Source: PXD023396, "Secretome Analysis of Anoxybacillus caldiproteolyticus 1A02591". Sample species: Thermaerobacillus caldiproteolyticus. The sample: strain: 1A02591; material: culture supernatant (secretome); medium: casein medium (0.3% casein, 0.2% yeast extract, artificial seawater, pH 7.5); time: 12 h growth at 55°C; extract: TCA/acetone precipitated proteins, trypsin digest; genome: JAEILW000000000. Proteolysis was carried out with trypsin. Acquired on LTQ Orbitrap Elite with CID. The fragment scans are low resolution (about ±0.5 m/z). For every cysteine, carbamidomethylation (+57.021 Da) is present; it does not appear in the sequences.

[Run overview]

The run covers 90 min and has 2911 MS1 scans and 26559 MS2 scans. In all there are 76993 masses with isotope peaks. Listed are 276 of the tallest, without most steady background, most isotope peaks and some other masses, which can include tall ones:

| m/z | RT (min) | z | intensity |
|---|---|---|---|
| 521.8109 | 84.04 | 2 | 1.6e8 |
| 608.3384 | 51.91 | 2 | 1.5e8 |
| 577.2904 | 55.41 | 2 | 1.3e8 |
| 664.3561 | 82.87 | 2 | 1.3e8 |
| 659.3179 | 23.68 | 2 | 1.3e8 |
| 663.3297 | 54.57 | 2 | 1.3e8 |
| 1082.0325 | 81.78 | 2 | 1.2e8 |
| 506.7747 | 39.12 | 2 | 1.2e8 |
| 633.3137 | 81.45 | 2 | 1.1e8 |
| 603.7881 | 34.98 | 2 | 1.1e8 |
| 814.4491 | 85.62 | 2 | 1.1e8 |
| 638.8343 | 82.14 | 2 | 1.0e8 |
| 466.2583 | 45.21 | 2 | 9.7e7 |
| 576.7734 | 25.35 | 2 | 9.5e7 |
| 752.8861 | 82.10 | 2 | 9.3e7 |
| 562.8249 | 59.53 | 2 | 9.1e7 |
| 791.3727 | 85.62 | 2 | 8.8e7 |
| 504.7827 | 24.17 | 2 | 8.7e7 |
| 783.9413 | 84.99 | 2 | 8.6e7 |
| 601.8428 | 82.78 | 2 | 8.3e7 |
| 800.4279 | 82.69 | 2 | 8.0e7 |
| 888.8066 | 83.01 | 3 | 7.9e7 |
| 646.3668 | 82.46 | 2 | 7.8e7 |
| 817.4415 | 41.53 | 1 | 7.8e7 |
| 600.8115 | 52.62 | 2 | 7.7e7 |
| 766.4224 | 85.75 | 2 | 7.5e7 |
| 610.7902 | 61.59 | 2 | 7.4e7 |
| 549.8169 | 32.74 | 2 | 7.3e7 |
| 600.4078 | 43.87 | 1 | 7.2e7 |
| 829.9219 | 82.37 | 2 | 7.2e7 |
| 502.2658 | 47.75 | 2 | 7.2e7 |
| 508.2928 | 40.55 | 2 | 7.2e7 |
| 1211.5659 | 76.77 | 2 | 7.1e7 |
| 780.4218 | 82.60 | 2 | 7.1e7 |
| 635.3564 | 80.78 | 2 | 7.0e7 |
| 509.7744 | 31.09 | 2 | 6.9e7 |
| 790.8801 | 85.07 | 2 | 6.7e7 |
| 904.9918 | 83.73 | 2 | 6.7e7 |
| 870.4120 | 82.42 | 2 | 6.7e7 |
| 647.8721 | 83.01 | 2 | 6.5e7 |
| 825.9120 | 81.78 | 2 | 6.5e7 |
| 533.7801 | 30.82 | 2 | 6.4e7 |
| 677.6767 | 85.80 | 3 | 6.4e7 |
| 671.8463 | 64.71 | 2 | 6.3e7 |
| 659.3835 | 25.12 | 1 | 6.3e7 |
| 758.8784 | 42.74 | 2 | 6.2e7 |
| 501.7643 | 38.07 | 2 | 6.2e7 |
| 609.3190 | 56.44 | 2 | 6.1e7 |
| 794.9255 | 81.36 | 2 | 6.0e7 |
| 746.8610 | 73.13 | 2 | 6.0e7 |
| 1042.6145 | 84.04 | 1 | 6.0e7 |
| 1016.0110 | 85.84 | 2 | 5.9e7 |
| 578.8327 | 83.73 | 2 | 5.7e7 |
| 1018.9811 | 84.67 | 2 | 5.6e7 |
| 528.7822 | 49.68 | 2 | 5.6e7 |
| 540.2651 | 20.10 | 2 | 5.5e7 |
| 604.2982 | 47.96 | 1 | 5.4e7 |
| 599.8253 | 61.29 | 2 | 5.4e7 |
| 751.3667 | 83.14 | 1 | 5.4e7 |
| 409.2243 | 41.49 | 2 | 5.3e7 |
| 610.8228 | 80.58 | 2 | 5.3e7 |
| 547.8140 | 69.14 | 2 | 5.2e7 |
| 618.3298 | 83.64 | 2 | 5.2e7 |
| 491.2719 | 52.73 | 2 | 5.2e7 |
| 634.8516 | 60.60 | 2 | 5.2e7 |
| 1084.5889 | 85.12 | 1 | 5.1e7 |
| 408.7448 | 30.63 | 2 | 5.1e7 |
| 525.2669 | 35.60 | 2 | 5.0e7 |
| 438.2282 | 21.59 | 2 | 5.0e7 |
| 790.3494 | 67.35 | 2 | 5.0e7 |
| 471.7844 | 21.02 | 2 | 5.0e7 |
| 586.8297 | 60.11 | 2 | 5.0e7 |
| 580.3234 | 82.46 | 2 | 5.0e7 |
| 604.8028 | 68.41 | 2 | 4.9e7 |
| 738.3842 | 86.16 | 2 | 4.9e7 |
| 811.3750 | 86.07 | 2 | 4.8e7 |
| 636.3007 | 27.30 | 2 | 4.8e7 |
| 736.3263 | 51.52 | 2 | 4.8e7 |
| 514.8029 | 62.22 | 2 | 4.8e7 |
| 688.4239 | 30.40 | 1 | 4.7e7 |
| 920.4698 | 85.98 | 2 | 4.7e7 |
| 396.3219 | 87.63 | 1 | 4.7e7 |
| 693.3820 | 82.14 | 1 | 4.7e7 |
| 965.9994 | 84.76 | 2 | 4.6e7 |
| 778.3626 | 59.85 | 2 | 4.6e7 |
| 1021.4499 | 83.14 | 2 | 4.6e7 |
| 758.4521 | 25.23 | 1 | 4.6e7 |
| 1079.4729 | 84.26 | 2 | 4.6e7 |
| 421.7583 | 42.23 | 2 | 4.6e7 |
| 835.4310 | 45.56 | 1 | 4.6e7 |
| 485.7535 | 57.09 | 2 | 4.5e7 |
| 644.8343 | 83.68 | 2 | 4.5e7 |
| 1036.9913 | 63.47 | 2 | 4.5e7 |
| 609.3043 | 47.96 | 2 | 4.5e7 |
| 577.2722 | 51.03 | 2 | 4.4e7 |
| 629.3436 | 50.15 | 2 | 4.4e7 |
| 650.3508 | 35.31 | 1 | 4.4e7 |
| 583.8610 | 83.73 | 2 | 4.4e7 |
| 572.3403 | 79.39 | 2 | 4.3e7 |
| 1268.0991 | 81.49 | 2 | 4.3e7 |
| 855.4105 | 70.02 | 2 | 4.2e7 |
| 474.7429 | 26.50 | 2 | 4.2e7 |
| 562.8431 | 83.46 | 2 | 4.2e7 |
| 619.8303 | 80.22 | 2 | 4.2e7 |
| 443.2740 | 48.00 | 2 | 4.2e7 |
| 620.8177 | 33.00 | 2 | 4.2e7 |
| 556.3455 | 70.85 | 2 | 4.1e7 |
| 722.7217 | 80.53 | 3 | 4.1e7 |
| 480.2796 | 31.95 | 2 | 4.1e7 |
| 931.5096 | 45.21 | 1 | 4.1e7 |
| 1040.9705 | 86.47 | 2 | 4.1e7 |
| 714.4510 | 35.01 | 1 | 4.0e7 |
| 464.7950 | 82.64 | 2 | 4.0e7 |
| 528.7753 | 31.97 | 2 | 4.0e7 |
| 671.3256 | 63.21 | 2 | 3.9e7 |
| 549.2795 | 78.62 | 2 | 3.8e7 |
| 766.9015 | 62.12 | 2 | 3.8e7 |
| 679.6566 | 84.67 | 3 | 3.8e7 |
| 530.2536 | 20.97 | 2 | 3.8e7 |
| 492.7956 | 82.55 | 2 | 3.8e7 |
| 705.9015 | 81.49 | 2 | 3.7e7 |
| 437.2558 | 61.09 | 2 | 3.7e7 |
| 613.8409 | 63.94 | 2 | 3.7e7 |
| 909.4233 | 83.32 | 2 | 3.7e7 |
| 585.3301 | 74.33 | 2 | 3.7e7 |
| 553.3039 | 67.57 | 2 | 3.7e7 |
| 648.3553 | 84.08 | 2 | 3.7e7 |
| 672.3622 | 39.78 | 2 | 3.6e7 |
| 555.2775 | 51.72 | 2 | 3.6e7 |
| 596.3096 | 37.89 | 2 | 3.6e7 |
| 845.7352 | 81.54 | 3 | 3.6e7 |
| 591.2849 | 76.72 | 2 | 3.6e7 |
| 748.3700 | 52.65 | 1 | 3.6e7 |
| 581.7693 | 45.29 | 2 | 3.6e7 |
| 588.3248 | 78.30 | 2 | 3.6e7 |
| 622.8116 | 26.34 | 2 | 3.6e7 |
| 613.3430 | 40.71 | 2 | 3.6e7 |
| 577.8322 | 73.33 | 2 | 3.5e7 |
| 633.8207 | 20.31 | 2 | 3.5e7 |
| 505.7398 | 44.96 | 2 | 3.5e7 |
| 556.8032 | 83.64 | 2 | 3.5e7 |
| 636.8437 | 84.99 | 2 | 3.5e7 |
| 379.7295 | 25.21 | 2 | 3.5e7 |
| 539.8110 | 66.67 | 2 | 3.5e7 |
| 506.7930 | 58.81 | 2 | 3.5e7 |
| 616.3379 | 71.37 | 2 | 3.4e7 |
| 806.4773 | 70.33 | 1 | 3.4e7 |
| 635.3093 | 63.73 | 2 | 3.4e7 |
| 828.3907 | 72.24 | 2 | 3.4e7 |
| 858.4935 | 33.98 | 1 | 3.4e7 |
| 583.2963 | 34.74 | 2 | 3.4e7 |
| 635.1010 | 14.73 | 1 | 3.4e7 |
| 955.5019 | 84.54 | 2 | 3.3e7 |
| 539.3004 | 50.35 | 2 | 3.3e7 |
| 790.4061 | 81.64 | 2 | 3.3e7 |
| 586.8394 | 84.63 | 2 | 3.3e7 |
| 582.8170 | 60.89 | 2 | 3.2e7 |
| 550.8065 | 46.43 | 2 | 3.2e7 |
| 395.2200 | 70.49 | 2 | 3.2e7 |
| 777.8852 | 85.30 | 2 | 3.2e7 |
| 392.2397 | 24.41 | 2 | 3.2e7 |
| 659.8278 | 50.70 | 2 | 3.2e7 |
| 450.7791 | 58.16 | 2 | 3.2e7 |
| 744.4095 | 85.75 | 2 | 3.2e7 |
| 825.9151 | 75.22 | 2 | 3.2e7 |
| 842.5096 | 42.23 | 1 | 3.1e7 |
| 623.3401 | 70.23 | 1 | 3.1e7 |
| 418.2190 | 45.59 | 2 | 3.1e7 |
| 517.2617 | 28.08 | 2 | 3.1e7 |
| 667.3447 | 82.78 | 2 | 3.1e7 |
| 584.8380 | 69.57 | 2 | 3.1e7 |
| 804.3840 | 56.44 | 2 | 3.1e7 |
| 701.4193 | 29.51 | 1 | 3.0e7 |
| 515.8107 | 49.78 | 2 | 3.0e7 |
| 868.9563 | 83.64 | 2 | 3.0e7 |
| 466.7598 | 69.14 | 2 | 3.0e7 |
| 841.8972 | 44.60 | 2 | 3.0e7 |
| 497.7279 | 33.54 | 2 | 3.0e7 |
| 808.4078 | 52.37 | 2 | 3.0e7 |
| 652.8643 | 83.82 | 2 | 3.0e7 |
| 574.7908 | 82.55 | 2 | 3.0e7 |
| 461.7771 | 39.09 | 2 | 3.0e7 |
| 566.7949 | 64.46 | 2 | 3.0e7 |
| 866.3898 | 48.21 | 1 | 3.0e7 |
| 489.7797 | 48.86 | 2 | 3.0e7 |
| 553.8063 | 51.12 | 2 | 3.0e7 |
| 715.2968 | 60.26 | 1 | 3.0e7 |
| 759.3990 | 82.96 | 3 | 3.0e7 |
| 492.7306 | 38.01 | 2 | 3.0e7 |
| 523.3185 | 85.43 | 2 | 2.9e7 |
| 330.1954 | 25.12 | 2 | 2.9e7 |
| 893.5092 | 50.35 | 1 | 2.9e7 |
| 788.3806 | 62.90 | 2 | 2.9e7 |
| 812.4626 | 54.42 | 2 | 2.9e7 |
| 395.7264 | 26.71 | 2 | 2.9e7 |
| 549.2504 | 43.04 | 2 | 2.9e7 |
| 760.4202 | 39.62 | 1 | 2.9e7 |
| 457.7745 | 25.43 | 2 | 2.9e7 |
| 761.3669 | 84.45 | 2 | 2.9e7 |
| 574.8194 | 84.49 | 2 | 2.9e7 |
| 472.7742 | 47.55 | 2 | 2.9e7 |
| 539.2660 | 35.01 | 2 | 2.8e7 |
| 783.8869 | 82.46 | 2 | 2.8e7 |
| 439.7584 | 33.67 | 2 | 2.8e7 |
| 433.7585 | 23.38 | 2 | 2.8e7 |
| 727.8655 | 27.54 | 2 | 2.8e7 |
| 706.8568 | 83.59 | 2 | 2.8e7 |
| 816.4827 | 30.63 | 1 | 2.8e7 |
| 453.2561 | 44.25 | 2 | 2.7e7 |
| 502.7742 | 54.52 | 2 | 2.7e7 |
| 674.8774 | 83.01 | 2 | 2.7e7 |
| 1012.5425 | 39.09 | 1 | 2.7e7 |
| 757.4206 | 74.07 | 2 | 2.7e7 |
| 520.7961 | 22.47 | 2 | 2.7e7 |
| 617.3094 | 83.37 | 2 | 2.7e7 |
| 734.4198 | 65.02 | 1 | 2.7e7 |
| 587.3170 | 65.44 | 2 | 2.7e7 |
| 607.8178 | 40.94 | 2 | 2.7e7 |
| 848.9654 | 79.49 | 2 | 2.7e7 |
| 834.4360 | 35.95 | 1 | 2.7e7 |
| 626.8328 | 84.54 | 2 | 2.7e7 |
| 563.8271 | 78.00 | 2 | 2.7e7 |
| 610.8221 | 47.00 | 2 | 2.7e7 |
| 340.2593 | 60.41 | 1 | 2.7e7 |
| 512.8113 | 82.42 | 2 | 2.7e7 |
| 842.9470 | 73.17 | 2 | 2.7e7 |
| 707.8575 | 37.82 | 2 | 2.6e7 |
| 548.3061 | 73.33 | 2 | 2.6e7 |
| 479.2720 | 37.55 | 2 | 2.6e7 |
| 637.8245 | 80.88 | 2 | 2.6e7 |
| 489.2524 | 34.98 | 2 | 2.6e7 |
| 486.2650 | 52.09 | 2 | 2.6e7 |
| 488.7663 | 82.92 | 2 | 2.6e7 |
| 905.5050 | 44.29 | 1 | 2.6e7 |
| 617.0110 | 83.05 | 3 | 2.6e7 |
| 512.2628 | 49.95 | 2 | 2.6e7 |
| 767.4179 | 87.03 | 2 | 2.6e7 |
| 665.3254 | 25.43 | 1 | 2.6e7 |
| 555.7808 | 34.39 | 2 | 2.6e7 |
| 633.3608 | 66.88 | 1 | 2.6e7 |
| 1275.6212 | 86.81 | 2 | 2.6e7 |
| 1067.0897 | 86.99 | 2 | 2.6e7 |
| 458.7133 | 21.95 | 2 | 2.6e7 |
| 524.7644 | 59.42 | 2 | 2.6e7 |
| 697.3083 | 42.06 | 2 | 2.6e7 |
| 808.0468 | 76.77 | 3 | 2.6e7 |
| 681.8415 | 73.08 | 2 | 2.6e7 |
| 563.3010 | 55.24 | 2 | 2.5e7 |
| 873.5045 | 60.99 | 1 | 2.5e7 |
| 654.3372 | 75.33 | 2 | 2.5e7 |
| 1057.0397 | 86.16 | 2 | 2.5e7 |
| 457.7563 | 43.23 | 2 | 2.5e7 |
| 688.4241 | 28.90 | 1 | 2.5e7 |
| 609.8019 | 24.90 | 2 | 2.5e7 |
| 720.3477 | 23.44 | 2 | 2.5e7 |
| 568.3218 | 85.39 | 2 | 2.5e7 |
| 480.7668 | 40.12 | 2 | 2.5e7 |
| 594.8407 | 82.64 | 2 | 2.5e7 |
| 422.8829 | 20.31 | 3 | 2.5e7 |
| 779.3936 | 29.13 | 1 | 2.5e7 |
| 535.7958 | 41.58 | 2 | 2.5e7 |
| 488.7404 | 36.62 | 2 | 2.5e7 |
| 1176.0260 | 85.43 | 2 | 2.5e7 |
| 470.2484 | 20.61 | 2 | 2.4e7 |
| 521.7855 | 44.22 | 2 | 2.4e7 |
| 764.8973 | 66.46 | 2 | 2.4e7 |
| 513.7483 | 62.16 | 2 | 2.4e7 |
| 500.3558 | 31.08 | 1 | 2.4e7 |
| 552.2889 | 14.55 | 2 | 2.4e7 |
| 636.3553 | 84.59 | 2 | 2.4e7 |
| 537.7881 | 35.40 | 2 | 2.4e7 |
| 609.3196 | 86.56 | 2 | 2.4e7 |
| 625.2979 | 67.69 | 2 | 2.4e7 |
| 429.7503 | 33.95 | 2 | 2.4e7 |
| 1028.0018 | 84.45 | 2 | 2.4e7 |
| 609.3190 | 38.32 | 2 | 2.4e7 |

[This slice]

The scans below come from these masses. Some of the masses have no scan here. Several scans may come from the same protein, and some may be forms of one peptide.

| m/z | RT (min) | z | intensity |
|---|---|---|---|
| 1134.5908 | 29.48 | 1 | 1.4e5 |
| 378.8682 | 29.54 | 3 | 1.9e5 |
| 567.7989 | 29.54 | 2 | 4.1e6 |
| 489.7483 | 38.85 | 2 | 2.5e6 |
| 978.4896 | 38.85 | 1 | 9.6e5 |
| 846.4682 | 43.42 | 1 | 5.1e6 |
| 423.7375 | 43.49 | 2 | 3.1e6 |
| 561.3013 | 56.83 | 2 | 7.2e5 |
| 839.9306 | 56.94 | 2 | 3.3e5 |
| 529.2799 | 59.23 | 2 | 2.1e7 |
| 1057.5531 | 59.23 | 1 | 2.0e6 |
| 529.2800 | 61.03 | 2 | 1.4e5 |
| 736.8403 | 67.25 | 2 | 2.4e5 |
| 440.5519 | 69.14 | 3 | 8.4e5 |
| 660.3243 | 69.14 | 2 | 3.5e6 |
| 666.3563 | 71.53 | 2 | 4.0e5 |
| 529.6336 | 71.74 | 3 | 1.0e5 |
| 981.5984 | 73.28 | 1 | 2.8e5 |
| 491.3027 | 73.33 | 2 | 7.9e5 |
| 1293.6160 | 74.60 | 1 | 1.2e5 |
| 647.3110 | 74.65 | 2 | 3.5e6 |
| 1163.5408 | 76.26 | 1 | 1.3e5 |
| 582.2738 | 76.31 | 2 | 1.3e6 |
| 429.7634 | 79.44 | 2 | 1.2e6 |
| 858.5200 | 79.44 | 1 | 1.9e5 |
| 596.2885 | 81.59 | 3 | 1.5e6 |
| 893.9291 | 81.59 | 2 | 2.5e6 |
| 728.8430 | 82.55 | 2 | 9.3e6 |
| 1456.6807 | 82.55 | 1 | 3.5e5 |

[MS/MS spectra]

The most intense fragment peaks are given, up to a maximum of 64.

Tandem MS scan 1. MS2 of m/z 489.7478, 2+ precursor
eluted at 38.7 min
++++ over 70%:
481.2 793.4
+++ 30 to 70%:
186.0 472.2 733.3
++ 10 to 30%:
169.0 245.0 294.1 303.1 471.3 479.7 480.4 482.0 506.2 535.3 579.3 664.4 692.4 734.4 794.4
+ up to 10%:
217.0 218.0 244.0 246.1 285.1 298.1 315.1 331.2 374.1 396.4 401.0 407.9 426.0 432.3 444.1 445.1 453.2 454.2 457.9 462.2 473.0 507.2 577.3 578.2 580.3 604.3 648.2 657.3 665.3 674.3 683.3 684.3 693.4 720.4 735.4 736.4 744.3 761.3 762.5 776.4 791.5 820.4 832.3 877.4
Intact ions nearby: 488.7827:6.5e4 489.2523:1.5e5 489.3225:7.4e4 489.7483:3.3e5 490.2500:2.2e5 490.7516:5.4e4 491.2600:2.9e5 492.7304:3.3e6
Likeliest peptide: GQEEGFIAK
Match confidence: 0.99
Assigned peaks: y3 = 331.2; y5 = 535.3; y6 = 664.4; y7 = 793.4; b2 = 186.0; b3 = 315.1; b4 = 444.1; b6 = 648.2; b7 = 761.3; b8 = 832.3; y7-17 = 776.4; b2-17 = 169.0; b3-17 = 298.1; b7-17 = 744.3; a7 = 733.3; b4 M+1 = 445.1; y6 M+1 = 665.3; y7 M+1 = 794.4

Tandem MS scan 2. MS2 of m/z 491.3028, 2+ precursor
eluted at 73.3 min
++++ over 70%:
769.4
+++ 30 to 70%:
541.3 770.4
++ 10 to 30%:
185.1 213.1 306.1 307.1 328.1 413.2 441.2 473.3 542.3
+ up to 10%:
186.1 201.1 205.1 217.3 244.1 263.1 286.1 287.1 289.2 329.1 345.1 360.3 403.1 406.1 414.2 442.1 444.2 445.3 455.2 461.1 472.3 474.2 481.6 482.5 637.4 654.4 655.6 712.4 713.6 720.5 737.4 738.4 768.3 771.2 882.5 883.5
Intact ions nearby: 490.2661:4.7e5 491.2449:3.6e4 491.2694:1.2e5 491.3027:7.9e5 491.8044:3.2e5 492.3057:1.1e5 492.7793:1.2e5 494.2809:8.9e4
Likeliest peptide: VLDIPVTPK
Match confidence: 0.99
Assigned peaks: y2 = 244.1; y3 = 345.1; y5 = 541.3; y6 = 654.4; y7 = 769.4; y8 = 882.5; b2 = 213.1; b3 = 328.1; b4 = 441.2; b7 = 738.4; a2 = 185.1; a4 = 413.2; precursor-18^2+ = 482.5; b4 M+1 = 442.1; y5 M+1 = 542.3; y6 M+1 = 655.6; y7 M+1 = 770.4; y8 M+1 = 883.5

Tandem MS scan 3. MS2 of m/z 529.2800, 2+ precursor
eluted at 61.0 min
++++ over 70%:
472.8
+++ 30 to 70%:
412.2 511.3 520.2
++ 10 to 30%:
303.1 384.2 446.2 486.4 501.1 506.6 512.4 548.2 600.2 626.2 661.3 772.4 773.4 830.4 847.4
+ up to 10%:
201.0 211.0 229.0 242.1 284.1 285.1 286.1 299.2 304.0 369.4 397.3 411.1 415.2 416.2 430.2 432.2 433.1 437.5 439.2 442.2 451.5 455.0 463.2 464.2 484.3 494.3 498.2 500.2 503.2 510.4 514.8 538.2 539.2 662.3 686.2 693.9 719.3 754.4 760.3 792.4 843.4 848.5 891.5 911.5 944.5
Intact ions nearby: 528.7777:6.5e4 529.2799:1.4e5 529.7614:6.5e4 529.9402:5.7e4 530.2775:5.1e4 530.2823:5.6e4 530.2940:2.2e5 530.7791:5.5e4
Likeliest peptide: IPSVLDEER
Match confidence: 0.99
Assigned peaks: y3 = 433.1; y4 = 548.2; y5 = 661.3; y6 = 760.3; y7 = 847.4; y8 = 944.5; y8^2+ = 472.8; b2 = 211.0; b4 = 397.3; b5 = 510.4; b7 = 754.4; y7-17 = 830.4; precursor-18^2+ = 520.2; y5 M+1 = 662.3; y7 M+1 = 848.5

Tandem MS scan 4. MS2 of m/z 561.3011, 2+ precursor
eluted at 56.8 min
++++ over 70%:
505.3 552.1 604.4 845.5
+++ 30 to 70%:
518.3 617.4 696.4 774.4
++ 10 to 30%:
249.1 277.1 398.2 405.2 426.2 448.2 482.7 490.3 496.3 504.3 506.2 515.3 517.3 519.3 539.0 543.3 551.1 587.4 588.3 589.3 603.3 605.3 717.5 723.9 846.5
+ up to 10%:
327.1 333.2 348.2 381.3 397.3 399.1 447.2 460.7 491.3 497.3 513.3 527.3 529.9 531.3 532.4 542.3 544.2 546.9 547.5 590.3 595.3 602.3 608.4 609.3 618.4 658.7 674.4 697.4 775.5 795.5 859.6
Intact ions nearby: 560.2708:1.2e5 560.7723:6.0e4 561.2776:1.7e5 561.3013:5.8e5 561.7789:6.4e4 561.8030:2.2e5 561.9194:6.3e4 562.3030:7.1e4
Likeliest peptide: unassigned

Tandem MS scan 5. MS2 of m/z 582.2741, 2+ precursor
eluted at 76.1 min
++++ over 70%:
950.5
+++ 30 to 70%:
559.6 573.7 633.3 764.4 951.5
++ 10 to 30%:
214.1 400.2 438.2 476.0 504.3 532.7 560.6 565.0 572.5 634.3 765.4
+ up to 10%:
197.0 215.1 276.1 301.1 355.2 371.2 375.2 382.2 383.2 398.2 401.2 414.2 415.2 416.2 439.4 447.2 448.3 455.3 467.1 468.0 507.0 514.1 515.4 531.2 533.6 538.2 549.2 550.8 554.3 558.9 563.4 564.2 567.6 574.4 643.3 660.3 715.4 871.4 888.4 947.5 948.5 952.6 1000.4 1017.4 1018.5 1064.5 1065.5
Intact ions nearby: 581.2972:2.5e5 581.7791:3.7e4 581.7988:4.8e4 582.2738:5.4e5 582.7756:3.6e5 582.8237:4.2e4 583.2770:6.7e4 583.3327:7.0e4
Likeliest peptide: VNWMEEVEK
Match confidence: 0.99
Assigned peaks: y2 = 276.1; y3 = 375.2; y4 = 504.3; y5 = 633.3; y6 = 764.4; y7 = 950.5; y7^2+ = 476.0; y8 = 1064.5; y8^2+ = 532.7; b2 = 214.1; b3 = 400.2; b4 = 531.2; b5 = 660.3; b7 = 888.4; b8 = 1017.4; b3-18 = 382.2; b3-17 = 383.2; b5-17 = 643.3; b7-17 = 871.4; b8-17 = 1000.4; precursor-18^2+ = 573.7; b3 M+1 = 401.2; y5 M+1 = 634.3; y6 M+1 = 765.4; y7 M+1 = 951.5; b8 M+1 = 1018.5; y8 M+1 = 1065.5

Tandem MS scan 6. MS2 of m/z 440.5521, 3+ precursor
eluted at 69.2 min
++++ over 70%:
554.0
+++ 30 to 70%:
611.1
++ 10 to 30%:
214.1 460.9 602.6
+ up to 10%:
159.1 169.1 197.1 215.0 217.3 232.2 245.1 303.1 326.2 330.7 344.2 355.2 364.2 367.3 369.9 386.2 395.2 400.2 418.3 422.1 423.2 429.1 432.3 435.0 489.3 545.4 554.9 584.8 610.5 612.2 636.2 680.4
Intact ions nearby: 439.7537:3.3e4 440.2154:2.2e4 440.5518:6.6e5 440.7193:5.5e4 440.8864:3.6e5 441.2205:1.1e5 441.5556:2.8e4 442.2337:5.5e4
Compared with scan 5, the neutral mass is about 156.10 Da heavier. Recurring here: that scan's b2 and b3. Moved by the same mass, divided by the ion's charge: scan 5's y7^2+ to 554.0 (y8^2+ here), y8^2+ to 611.1 (y9^2+ here).
Likeliest peptide: VNWMEEVEKR
Match confidence: 0.99
Assigned peaks: y2 = 303.1; y7^2+ = 460.9; y8^2+ = 554.0; y9^2+ = 611.1; b2 = 214.1; b3 = 400.2; y9-17^2+ = 602.6; b2-17 = 197.1

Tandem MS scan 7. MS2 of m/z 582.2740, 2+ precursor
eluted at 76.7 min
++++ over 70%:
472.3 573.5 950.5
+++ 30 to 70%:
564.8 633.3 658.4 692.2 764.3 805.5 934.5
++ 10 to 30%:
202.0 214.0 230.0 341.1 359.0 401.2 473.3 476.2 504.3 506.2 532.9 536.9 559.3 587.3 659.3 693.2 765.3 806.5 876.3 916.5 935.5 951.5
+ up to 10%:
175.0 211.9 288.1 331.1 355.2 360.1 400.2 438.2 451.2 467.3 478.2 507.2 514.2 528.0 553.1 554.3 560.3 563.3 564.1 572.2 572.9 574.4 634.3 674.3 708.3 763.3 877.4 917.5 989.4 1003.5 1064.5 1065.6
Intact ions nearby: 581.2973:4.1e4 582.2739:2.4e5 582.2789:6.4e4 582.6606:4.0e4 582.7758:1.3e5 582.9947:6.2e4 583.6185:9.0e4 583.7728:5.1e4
The same precursor as scan 5. Shared peaks include that scan's b2, b3, y4, y5, y6, y7, y8 and y8^2+.
Likeliest peptide: VNWMEEVEK
Match confidence: 0.98
Assigned peaks: y4 = 504.3; y5 = 633.3; y6 = 764.3; y7 = 950.5; y8 = 1064.5; y8^2+ = 532.9; b2 = 214.0; b3 = 400.2; b4-17 = 514.2; a8 = 989.4; precursor-18^2+ = 573.5; y5 M+1 = 634.3; y6 M+1 = 765.3; y7 M+1 = 951.5; y8 M+1 = 1065.6

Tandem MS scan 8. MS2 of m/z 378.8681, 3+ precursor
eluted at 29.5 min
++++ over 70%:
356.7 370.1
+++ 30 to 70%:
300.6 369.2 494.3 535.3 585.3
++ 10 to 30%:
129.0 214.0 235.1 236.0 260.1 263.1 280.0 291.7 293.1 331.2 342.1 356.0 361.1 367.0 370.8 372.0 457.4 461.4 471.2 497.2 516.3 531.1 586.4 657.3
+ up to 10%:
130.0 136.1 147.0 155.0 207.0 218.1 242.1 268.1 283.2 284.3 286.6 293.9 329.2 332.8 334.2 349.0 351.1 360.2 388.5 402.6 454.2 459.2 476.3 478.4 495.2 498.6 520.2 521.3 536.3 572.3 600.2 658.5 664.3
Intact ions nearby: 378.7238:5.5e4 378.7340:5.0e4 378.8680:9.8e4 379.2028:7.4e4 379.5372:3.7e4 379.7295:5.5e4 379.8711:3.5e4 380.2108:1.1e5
Relative to scan 1, this peptide measures about 156.10 Da heavier. The peaks in common include that scan's y3, y5 and y6. Moved by the same mass: scan 1's b2 to 342.1 (b3 here), b3 to 471.2 (b4 here), b4 to 600.2 (b5 here).
Likeliest peptide: RGQEEGFIAK
Match confidence: 0.99
Assigned peaks: y1 = 147.0; y2 = 218.1; y3 = 331.2; y4 = 478.4; y5 = 535.3; y5^2+ = 268.1; y6 = 664.3; y6^2+ = 332.8; y8^2+ = 461.4; b2 = 214.0; b3 = 342.1; b4 = 471.2; b5 = 600.2; b5^2+ = 300.6; b6 = 657.3; b6^2+ = 329.2; b7^2+ = 402.6; b8^2+ = 459.2; b4-17 = 454.2; b5-18^2+ = 291.7; a1 or y1-18 = 129.0; y5 M+1 = 536.3; b6 M+1 = 658.5

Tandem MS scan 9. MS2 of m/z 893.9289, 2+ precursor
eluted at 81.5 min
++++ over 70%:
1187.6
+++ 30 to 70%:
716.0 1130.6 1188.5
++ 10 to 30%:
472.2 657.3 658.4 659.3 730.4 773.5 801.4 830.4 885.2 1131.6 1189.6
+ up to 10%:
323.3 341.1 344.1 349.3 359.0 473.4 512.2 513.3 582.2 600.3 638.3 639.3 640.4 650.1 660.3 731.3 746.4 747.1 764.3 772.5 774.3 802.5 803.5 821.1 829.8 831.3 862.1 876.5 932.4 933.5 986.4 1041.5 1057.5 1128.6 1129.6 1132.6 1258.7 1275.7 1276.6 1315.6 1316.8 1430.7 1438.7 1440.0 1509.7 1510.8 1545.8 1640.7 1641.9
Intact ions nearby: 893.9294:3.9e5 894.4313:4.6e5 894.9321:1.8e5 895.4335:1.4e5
Likeliest peptide: GAIDDKGPTMAAFYAMK
Match confidence: 0.99
Assigned peaks: y3 = 349.3; y4 = 512.2; y5 = 659.3; y6 = 730.4; y7 = 801.4; y8 = 932.4; y10 = 1130.6; y11 = 1187.6; y12 = 1315.6; y12^2+ = 658.4; y13 = 1430.7; y13^2+ = 716.0; y14 = 1545.8; y14^2+ = 773.5; b5 = 472.2; b6 = 600.3; b7 = 657.3; b10 = 986.4; b11 = 1057.5; b12 = 1128.6; b13 = 1275.7; b14 = 1438.7; b15 = 1509.7; b7-18 = 639.3; precursor-18^2+ = 885.2; b5 M+1 = 473.4; y4 M+1 = 513.3; y5 M+1 = 660.3; y6 M+1 = 731.3; y7 M+1 = 802.5; y8 M+1 = 933.5; b12 M+1 = 1129.6; y10 M+1 = 1131.6; y11 M+1 = 1188.5; b13 M+1 = 1276.6; y12 M+1 = 1316.8; b15 M+1 = 1510.8

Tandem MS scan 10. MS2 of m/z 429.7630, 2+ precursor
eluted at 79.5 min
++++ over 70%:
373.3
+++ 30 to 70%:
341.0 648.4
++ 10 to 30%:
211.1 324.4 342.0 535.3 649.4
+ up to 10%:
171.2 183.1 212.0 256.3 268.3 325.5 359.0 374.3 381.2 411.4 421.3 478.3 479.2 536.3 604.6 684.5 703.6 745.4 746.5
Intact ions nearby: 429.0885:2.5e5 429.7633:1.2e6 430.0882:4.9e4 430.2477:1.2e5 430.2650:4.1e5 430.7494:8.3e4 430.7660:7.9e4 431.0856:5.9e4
Likeliest peptide: LPLGGFVR
Match confidence: 0.99
Assigned peaks: y3 = 421.3; y4 = 478.3; y5 = 535.3; y6 = 648.4; y7 = 745.4; y7^2+ = 373.3; b2 = 211.1; b4 = 381.2; a2 = 183.1; b3 or y6^2+ = 324.4; y4 M+1 = 479.2; y5 M+1 = 536.3; y6 M+1 = 649.4; y7 M+1 = 746.5

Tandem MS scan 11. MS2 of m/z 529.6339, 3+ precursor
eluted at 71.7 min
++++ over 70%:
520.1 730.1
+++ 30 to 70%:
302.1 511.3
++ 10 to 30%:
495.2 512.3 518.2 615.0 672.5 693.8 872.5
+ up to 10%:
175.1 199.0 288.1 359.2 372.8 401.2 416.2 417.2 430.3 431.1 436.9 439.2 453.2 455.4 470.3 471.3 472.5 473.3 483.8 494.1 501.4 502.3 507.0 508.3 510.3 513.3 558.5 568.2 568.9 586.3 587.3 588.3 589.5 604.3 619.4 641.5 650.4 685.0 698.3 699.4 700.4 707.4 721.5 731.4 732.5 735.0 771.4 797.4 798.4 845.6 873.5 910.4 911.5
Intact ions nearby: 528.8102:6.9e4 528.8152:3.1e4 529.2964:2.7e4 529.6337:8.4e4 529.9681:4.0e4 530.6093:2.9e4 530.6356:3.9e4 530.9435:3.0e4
Likeliest peptide: KDDLIRDTQTLLR
Match confidence: 0.98
Assigned peaks: y1 = 175.1; y2 = 288.1; y3 = 401.2; y6 = 731.4; y9^2+ = 558.5; y10^2+ = 615.0; y11^2+ = 672.5; y12^2+ = 730.1; b3 = 359.2; b4 = 472.5

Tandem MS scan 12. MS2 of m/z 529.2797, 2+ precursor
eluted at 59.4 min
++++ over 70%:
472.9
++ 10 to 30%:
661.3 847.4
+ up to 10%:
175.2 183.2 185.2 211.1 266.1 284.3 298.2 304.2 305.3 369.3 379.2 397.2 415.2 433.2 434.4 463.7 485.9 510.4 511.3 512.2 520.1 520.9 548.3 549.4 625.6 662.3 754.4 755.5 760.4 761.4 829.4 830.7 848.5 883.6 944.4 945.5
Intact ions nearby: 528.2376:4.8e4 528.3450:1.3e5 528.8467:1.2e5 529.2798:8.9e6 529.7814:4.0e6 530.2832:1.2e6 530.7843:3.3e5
Same precursor as scan 3, but 2 min earlier. The peaks in common include that scan's b7, y3, y4, y5, y6, y7, y8 and y8^2+.
Likeliest peptide: IPSVLDEER
Match confidence: 0.99
Assigned peaks: y2 = 304.2; y3 = 433.2; y4 = 548.3; y5 = 661.3; y6 = 760.4; y7 = 847.4; y8 = 944.4; y8^2+ = 472.9; b2 = 211.1; b3 = 298.2; b4 = 397.2; b5 = 510.4; b7 = 754.4; y7-18 = 829.4; b4-18 = 379.2; a2 = 183.2; a4 = 369.3; y4 M+1 = 549.4; y5 M+1 = 662.3; b7 M+1 = 755.5; y6 M+1 = 761.4; y7 M+1 = 848.5; y8 M+1 = 945.5

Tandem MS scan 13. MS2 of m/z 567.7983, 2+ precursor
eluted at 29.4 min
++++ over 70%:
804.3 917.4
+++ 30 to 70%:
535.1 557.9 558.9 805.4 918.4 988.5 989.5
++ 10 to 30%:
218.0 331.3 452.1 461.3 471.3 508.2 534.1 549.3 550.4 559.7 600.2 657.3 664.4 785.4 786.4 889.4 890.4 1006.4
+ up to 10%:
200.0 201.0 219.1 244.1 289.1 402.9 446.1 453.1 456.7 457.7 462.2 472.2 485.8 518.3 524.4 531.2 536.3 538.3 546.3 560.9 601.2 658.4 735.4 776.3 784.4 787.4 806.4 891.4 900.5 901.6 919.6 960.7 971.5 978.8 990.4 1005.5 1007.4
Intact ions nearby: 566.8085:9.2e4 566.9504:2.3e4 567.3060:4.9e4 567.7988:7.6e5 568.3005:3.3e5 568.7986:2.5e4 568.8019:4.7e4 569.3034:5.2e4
Same neutral mass as scan 8, at another charge and at about the same time. Recurring here: that scan's b4, b5, b6, y2, y3 and y6.
Likeliest peptide: RGQEEGFIAK
Match confidence: 0.99
Assigned peaks: y2 = 218.0; y3 = 331.3; y6 = 664.4; b4 = 471.3; b5 = 600.2; b6 = 657.3; b7 = 804.3; b8 = 917.4; b9 = 988.5; y5-17 = 518.3; b7-18 = 786.4; b8-17 = 900.5; b9-17 = 971.5; y4-17 or y8^2+ = 461.3; a7 or y7-17 = 776.3; b4 M+1 = 472.2; b5 M+1 = 601.2; b6 M+1 = 658.4; b7-18 M+1 = 787.4; b7 M+1 = 805.4; b8-17 M+1 = 901.6; b8 M+1 = 918.4; b9 M+1 = 989.5

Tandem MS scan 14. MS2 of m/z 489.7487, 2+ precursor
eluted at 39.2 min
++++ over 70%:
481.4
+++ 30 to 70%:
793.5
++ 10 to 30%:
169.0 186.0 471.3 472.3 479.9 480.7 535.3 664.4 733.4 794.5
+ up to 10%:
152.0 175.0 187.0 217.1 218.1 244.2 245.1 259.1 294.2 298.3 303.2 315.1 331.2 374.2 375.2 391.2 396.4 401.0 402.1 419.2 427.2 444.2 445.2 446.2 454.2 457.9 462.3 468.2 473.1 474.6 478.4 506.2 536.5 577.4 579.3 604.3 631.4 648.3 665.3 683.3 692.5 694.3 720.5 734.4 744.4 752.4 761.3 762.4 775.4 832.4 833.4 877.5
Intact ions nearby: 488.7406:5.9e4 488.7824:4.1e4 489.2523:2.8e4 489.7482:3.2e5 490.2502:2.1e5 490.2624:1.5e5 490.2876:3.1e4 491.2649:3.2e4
The same precursor as scan 1. The peaks in common include that scan's b4, b6, b7, b8, y3, y5, y6 and y7.
Likeliest peptide: GQEEGFIAK
Match confidence: 0.99
Assigned peaks: y2 = 218.1; y3 = 331.2; y4 = 478.4; y5 = 535.3; y6 = 664.4; y7 = 793.5; b2 = 186.0; b3 = 315.1; b4 = 444.2; b6 = 648.3; b7 = 761.3; b8 = 832.4; y7-18 = 775.4; b2-17 = 169.0; b4-17 = 427.2; b7-17 = 744.4; a7 = 733.4; precursor-18^2+ = 480.7; y5 M+1 = 536.5; y6 M+1 = 665.3; b7 M+1 = 762.4; y7 M+1 = 794.5

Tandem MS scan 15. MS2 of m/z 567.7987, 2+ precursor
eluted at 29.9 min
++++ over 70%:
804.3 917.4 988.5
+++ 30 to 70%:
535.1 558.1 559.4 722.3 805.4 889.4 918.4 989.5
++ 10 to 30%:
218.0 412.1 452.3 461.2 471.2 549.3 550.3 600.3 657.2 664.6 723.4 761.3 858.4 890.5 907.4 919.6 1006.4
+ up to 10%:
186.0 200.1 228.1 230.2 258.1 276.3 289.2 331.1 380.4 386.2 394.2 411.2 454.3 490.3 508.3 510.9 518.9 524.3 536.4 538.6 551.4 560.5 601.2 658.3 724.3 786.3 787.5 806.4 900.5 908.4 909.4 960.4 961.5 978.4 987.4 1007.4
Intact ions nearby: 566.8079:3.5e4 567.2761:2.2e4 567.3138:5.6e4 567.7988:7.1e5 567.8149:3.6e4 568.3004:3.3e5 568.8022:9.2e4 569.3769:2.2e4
Same neutral mass as scan 8, in a different charge state and at about the same time. The peaks in common include that scan's b4, b5, b6, y2, y3 and y5.
Likeliest peptide: RGQEEGFIAK
Match confidence: 0.99
Assigned peaks: y2 = 218.0; y3 = 331.1; y5 = 535.1; y9 = 978.4; b4 = 471.2; b5 = 600.3; b6 = 657.2; b7 = 804.3; b8 = 917.4; b9 = 988.5; y2-18 = 200.1; y8-18^2+ = 452.3; b7-18 = 786.3; b8-17 = 900.5; a2 = 186.0; y4-17 or y8^2+ = 461.2; b5 M+1 = 601.2; b6 M+1 = 658.3; b7 M+1 = 805.4; b8 M+1 = 918.4; b9 M+1 = 989.5

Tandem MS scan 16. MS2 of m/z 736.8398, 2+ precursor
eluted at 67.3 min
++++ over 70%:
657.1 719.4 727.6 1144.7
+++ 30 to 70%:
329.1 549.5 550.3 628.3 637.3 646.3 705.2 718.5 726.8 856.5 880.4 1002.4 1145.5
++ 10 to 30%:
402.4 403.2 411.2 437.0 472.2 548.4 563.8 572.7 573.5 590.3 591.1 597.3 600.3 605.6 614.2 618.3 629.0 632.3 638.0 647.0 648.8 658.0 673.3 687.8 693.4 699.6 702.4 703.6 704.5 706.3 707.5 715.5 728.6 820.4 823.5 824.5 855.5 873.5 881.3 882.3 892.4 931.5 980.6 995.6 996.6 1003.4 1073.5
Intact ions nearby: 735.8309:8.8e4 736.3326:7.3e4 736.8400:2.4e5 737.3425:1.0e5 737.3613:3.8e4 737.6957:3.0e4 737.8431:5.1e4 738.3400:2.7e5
Relative to scan 9, this peptide measures about 314.18 Da lighter. Recurring here: scan 9's b5, b6 and b7. Shifted by that mass: that scan's y8 to 618.3 (y5 here), y11 to 873.5 (y8 here).
Likeliest peptide: GAIDDKGPTM(ox)AAFY
Match confidence: 0.99
Assigned peaks: y2 = 329.1; y5 = 618.3; y6 = 719.4; y8 = 873.5; b5 = 472.2; b6 = 600.3; b7 = 657.1; b9 = 855.5; b10 = 1002.4; b11 = 1073.5; b12 = 1144.7; b13^2+ = 646.3; precursor-18^2+ = 727.6; b7 M+1 = 658.0; b10 M+1 = 1003.4; b12 M+1 = 1145.5

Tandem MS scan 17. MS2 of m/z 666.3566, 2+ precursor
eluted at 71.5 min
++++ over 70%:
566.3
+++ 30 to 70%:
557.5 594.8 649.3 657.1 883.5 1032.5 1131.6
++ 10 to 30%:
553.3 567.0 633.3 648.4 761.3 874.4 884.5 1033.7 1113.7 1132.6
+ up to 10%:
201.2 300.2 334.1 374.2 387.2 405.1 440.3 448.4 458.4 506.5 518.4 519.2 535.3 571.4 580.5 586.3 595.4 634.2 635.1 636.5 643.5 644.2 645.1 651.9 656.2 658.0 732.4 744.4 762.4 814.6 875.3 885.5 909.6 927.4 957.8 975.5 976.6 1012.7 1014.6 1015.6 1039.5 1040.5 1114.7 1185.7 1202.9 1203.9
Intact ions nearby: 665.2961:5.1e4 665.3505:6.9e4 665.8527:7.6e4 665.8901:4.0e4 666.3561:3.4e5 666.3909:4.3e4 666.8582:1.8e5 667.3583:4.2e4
Likeliest peptide: TVVGTLQDIEEK
Match confidence: 0.99
Assigned peaks: y3 = 405.1; y5 = 633.3; y6 = 761.3; y7 = 874.4; y8 = 975.5; y9 = 1032.5; y10 = 1131.6; y10^2+ = 566.3; b2 = 201.2; b3 = 300.2; b5 = 458.4; b6 = 571.4; b9 = 927.4; b11 = 1185.7; y3-18 = 387.2; y6-17 = 744.4; y9-18 = 1014.6; y10-18^2+ = 557.5; b5-18 = 440.3; b6-18 = 553.3; b9-18 = 909.6; b10-17 = 1039.5; precursor-18^2+ = 657.1; y5 M+1 = 634.2; y6 M+1 = 762.4; y7 M+1 = 875.3; y8 M+1 = 976.6; y9-18 M+1 = 1015.6; y9 M+1 = 1033.7; y10 M+1 = 1132.6

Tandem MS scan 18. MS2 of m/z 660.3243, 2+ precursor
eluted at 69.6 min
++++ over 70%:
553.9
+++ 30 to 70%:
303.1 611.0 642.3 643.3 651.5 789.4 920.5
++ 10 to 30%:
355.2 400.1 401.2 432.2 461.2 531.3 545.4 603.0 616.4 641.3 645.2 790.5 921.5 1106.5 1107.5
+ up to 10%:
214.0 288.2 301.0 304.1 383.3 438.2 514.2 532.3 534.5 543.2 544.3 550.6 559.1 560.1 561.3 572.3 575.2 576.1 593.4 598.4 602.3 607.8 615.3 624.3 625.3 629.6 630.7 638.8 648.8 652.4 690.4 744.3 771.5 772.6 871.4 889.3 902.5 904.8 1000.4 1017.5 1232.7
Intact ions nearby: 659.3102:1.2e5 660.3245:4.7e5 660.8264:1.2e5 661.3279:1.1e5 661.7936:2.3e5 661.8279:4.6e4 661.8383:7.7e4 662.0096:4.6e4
Same neutral mass as scan 6, in a different charge state and at about the same time. Shared peaks include scan 6's b2, b3, y2, y7^2+, y8^2+ and y9^2+.
Likeliest peptide: VNWMEEVEKR
Match confidence: 0.99
Assigned peaks: y2 = 303.1; y3 = 432.2; y6 = 789.4; y7 = 920.5; y7^2+ = 461.2; y8 = 1106.5; y8^2+ = 553.9; y9^2+ = 611.0; b2 = 214.0; b3 = 400.1; b8 = 1017.5; y7-18 = 902.5; b3-17 = 383.3; b4-17 = 514.2; b7-17 = 871.4; b8-17 = 1000.4; y4 or b4 = 531.3; b5-18 or y5-18 = 642.3; precursor-18^2+ = 651.5; y6 M+1 = 790.5; y7 M+1 = 921.5; y8 M+1 = 1107.5

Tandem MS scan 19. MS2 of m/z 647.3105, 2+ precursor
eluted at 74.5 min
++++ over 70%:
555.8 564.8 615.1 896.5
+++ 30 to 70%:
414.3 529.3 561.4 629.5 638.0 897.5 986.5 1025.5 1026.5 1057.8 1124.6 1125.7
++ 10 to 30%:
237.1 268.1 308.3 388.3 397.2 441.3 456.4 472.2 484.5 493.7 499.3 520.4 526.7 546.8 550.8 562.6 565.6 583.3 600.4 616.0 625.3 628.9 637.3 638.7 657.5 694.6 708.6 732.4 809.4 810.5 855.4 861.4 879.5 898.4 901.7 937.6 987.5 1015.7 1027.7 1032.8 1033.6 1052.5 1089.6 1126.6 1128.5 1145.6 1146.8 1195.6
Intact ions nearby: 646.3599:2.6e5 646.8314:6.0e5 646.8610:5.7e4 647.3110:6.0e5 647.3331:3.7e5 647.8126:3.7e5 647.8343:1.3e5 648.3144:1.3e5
Compared with scan 9, this peptide measures about 493.24 Da lighter. Recurring here: scan 9's b5, b6, b7, b10, b11 and b12. Moved by the same mass: scan 9's y6 to 237.1 (y2 here), y7 to 308.3 (y3 here), y10 to 637.3 (y6 here), y11 to 694.6 (y7 here), y13 to 937.6 (y9 here).
Likeliest peptide: GAIDDKGPTMAAF
Match confidence: 0.99
Assigned peaks: y2 = 237.1; y3 = 308.3; y6 = 637.3; y7 = 694.6; y9 = 937.6; y10 = 1052.5; b5 = 472.2; b6 = 600.4; b7 = 657.5; b9 = 855.4; b10 = 986.5; b11 = 1057.8; b11^2+ = 529.3; b12 = 1128.5; b12^2+ = 564.8; b6-17 or y11^2+ = 583.3; precursor-18^2+ = 638.0; b10 M+1 = 987.5

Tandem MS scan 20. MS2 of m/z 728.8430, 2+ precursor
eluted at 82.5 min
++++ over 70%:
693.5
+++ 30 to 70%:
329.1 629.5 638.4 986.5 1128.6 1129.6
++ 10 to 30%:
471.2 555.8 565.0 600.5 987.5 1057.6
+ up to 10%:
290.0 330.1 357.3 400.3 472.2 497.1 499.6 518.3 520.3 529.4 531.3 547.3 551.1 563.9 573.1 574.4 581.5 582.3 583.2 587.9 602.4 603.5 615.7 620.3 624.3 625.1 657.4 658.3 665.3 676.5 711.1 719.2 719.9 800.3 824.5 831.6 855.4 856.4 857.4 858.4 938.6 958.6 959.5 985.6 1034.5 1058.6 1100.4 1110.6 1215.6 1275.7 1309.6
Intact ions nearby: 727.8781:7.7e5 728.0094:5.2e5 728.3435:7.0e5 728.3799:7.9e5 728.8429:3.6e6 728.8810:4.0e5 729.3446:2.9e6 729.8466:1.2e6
Compared with scan 16, this peptide measures about 15.99 Da lighter. Shared peaks include scan 16's b6, b7, b9 and y2. Shifted by that mass, divided by the ion's charge: that scan's b10 to 986.5, b11 to 1057.6, b12 to 1128.6, b13^2+ to 638.4, y5 to 602.4.
Likeliest peptide: GAIDDKGPTMAAFY
Match confidence: 0.99
Assigned peaks: y2 = 329.1; y3 = 400.3; y4 = 471.2; y5 = 602.4; y7 = 800.3; y8 = 857.4; y9 = 985.6; y11 = 1215.6; b4 = 357.3; b6 = 600.5; b7 = 657.4; b9 = 855.4; b10 = 986.5; b11 = 1057.6; b11^2+ = 529.4; b12 = 1128.6; b12^2+ = 565.0; b13 = 1275.7; b13^2+ = 638.4; b12-18 = 1110.6; b12-18^2+ = 555.8; precursor-18^2+ = 719.9; y5 M+1 = 603.5; b7 M+1 = 658.3; b9 M+1 = 856.4; y8 M+1 = 858.4; b10 M+1 = 987.5; b11 M+1 = 1058.6; b12 M+1 = 1129.6

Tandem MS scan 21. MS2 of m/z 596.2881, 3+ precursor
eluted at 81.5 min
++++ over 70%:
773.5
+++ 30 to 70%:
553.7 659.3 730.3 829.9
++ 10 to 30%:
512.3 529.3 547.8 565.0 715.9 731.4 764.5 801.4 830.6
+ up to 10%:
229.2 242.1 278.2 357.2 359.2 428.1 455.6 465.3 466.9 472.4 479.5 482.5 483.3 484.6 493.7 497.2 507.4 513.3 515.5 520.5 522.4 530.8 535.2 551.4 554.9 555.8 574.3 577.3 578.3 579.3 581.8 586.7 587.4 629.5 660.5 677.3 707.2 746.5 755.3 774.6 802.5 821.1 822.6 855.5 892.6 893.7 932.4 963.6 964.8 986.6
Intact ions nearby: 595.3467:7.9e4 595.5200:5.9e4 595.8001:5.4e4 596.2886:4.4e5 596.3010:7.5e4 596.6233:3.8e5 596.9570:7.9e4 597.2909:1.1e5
The same neutral mass as scan 9, in a different charge state and at about the same time. Shared peaks include that scan's b10, y4, y5, y6, y7, y8, y13^2+ and y14^2+.
Likeliest peptide: GAIDDKGPTMAAFYAMK
Match confidence: 0.99
Assigned peaks: y2 = 278.2; y4 = 512.3; y5 = 659.3; y6 = 730.3; y7 = 801.4; y8 = 932.4; y8^2+ = 466.9; y13^2+ = 715.9; y14^2+ = 773.5; y15^2+ = 829.9; y15^3+ = 553.7; b3 = 242.1; b4 = 357.2; b9 = 855.5; b10 = 986.6; b10^2+ = 493.7; b11^2+ = 529.3; b12^2+ = 565.0; b15^2+ = 755.3; y14-18^2+ = 764.5; b10-18^2+ = 484.6; b11-18^2+ = 520.5; b16^2+ or y15-18^2+ = 821.1; y6 M+1 = 731.4; y7 M+1 = 802.5

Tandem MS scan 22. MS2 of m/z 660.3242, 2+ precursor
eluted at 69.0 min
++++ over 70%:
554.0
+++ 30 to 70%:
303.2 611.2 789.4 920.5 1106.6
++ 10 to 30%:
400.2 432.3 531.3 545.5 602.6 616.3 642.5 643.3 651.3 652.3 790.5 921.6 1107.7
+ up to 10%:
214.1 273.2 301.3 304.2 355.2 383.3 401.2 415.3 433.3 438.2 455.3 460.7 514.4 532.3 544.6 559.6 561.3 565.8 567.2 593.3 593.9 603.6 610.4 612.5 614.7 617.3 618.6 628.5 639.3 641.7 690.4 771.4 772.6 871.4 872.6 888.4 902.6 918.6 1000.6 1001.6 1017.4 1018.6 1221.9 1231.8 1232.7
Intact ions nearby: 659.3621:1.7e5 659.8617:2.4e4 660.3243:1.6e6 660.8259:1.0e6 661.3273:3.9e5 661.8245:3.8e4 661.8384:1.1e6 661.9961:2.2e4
The same precursor as scan 18. The peaks in common include scan 18's b8, y2, y3, y6, y7, y8, y8^2+ and y9^2+.
Likeliest peptide: VNWMEEVEKR
Match confidence: 0.99
Assigned peaks: y2 = 303.2; y3 = 432.3; y6 = 789.4; y7 = 920.5; y8 = 1106.6; y8^2+ = 554.0; y9^2+ = 611.2; b2 = 214.1; b3 = 400.2; b7 = 888.4; b8 = 1017.4; y3-17 = 415.3; b3-17 = 383.3; b7-17 = 871.4; b4 or y4 = 531.3; precursor-18^2+ = 651.3; precursor-17^2+ = 652.3; b3 M+1 = 401.2; y3 M+1 = 433.3; y6 M+1 = 790.5; y7 M+1 = 921.6; b8 M+1 = 1018.6; y8 M+1 = 1107.7

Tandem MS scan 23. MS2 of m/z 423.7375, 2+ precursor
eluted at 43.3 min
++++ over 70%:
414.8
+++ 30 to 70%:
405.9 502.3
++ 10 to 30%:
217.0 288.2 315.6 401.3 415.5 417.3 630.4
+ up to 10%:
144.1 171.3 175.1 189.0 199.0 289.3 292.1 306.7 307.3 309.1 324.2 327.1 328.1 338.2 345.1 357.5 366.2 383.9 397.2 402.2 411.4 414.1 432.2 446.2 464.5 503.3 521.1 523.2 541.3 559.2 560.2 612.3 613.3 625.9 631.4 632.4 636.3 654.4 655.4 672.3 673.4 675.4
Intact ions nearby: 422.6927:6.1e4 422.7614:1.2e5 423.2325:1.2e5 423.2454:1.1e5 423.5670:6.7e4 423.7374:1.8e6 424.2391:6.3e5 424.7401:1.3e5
Against scan 11, this peptide measures about 740.42 Da lighter. Recurring here: scan 11's y1, y2 and y3.
Likeliest peptide: DTQTLLR
Match confidence: 0.99
Assigned peaks: y1 = 175.1; y2 = 288.2; y3 = 401.3; y4 = 502.3; y5 = 630.4; y5^2+ = 315.6; y6^2+ = 366.2; b2 = 217.0; b3 = 345.1; b4 = 446.2; b5 = 559.2; b6 = 672.3; y5-18^2+ = 306.7; b3-18 = 327.1; b5-18 = 541.3; a2 = 189.0; precursor-18^2+ = 414.8; precursor-17^2+ = 415.5; y3 M+1 = 402.2; y4 M+1 = 503.3; b5 M+1 = 560.2; y5 M+1 = 631.4; b6 M+1 = 673.4

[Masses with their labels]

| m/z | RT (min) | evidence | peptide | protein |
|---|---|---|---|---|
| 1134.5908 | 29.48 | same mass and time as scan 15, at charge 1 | RGQEEGFIAK | Succinyl-diaminopimelate desuccinylase (A0A7W0BXB9) |
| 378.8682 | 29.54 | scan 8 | RGQEEGFIAK | Succinyl-diaminopimelate desuccinylase (A0A7W0BXB9) |
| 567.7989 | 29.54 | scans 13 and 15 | RGQEEGFIAK | Succinyl-diaminopimelate desuccinylase (A0A7W0BXB9) |
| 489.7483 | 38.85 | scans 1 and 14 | GQEEGFIAK | Succinyl-diaminopimelate desuccinylase (A0A7W0BXB9) |
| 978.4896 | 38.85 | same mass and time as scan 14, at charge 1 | GQEEGFIAK | Succinyl-diaminopimelate desuccinylase (A0A7W0BXB9) |
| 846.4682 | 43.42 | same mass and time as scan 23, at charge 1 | DTQTLLR | Succinyl-diaminopimelate desuccinylase (A0A7W0BXB9) |
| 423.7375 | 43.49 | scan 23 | DTQTLLR | Succinyl-diaminopimelate desuccinylase (A0A7W0BXB9) |
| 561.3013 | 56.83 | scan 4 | no label | - |
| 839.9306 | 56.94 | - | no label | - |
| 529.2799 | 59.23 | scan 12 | IPSVLDEER | Succinyl-diaminopimelate desuccinylase (A0A7W0BXB9) |
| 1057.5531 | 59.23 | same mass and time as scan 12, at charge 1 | IPSVLDEER | Succinyl-diaminopimelate desuccinylase (A0A7W0BXB9) |
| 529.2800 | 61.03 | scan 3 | IPSVLDEER | Succinyl-diaminopimelate desuccinylase (A0A7W0BXB9) |
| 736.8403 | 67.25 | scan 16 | GAIDDKGPTM(ox)AAFY | Succinyl-diaminopimelate desuccinylase (A0A7W0BXB9) |
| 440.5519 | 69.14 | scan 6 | VNWMEEVEKR | Succinyl-diaminopimelate desuccinylase (A0A7W0BXB9) |
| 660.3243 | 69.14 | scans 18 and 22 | VNWMEEVEKR | Succinyl-diaminopimelate desuccinylase (A0A7W0BXB9) |
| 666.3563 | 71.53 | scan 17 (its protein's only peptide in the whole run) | TVVGTLQDIEEK | Uroporphyrinogen-III C-methyltransferase (A0A7W0C0U4) (rests on one peptide) |
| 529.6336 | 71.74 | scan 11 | KDDLIRDTQTLLR | Succinyl-diaminopimelate desuccinylase (A0A7W0BXB9) |
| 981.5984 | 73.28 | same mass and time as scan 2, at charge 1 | VLDIPVTPK | Zinc metalloprotease (A0A7V9Z4L1) |
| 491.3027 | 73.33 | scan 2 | VLDIPVTPK | Zinc metalloprotease (A0A7V9Z4L1) |
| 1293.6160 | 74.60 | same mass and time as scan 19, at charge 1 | GAIDDKGPTMAAF | Succinyl-diaminopimelate desuccinylase (A0A7W0BXB9) |
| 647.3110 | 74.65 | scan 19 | GAIDDKGPTMAAF | Succinyl-diaminopimelate desuccinylase (A0A7W0BXB9) |
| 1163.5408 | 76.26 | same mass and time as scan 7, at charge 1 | VNWMEEVEK | Succinyl-diaminopimelate desuccinylase (A0A7W0BXB9) |
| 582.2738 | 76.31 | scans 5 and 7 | VNWMEEVEK | Succinyl-diaminopimelate desuccinylase (A0A7W0BXB9) |
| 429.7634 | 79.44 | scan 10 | LPLGGFVR | Zinc metalloprotease (A0A7V9Z4L1) |
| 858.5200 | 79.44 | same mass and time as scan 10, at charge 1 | LPLGGFVR | Zinc metalloprotease (A0A7V9Z4L1) |
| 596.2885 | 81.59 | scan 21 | GAIDDKGPTMAAFYAMK | Succinyl-diaminopimelate desuccinylase (A0A7W0BXB9) |
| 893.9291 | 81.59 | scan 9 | GAIDDKGPTMAAFYAMK | Succinyl-diaminopimelate desuccinylase (A0A7W0BXB9) |
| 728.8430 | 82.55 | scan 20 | GAIDDKGPTMAAFY | Succinyl-diaminopimelate desuccinylase (A0A7W0BXB9) |
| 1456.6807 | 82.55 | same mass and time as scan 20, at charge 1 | GAIDDKGPTMAAFY | Succinyl-diaminopimelate desuccinylase (A0A7W0BXB9) |

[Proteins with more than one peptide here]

- Scans 1, 3, 5, 6, 7, 8, 9, 11, 12, 13, 14, 15, 16, 18, 19, 20, 21, 22 and 23: 10 peptides of Succinyl-diaminopimelate desuccinylase (HNR31_000615, A0A7W0BXB9, Thermaerobacillus caldiproteolyticus). These scans cover residues 4-35, 56-65 and 116-132 of its 471 residues.
- Scans 2 and 10: 2 peptides of Zinc metalloprotease (HNR31_000727, A0A7V9Z4L1, Thermaerobacillus caldiproteolyticus). These scans cover residues 59-66 and 260-268 of its 421 residues.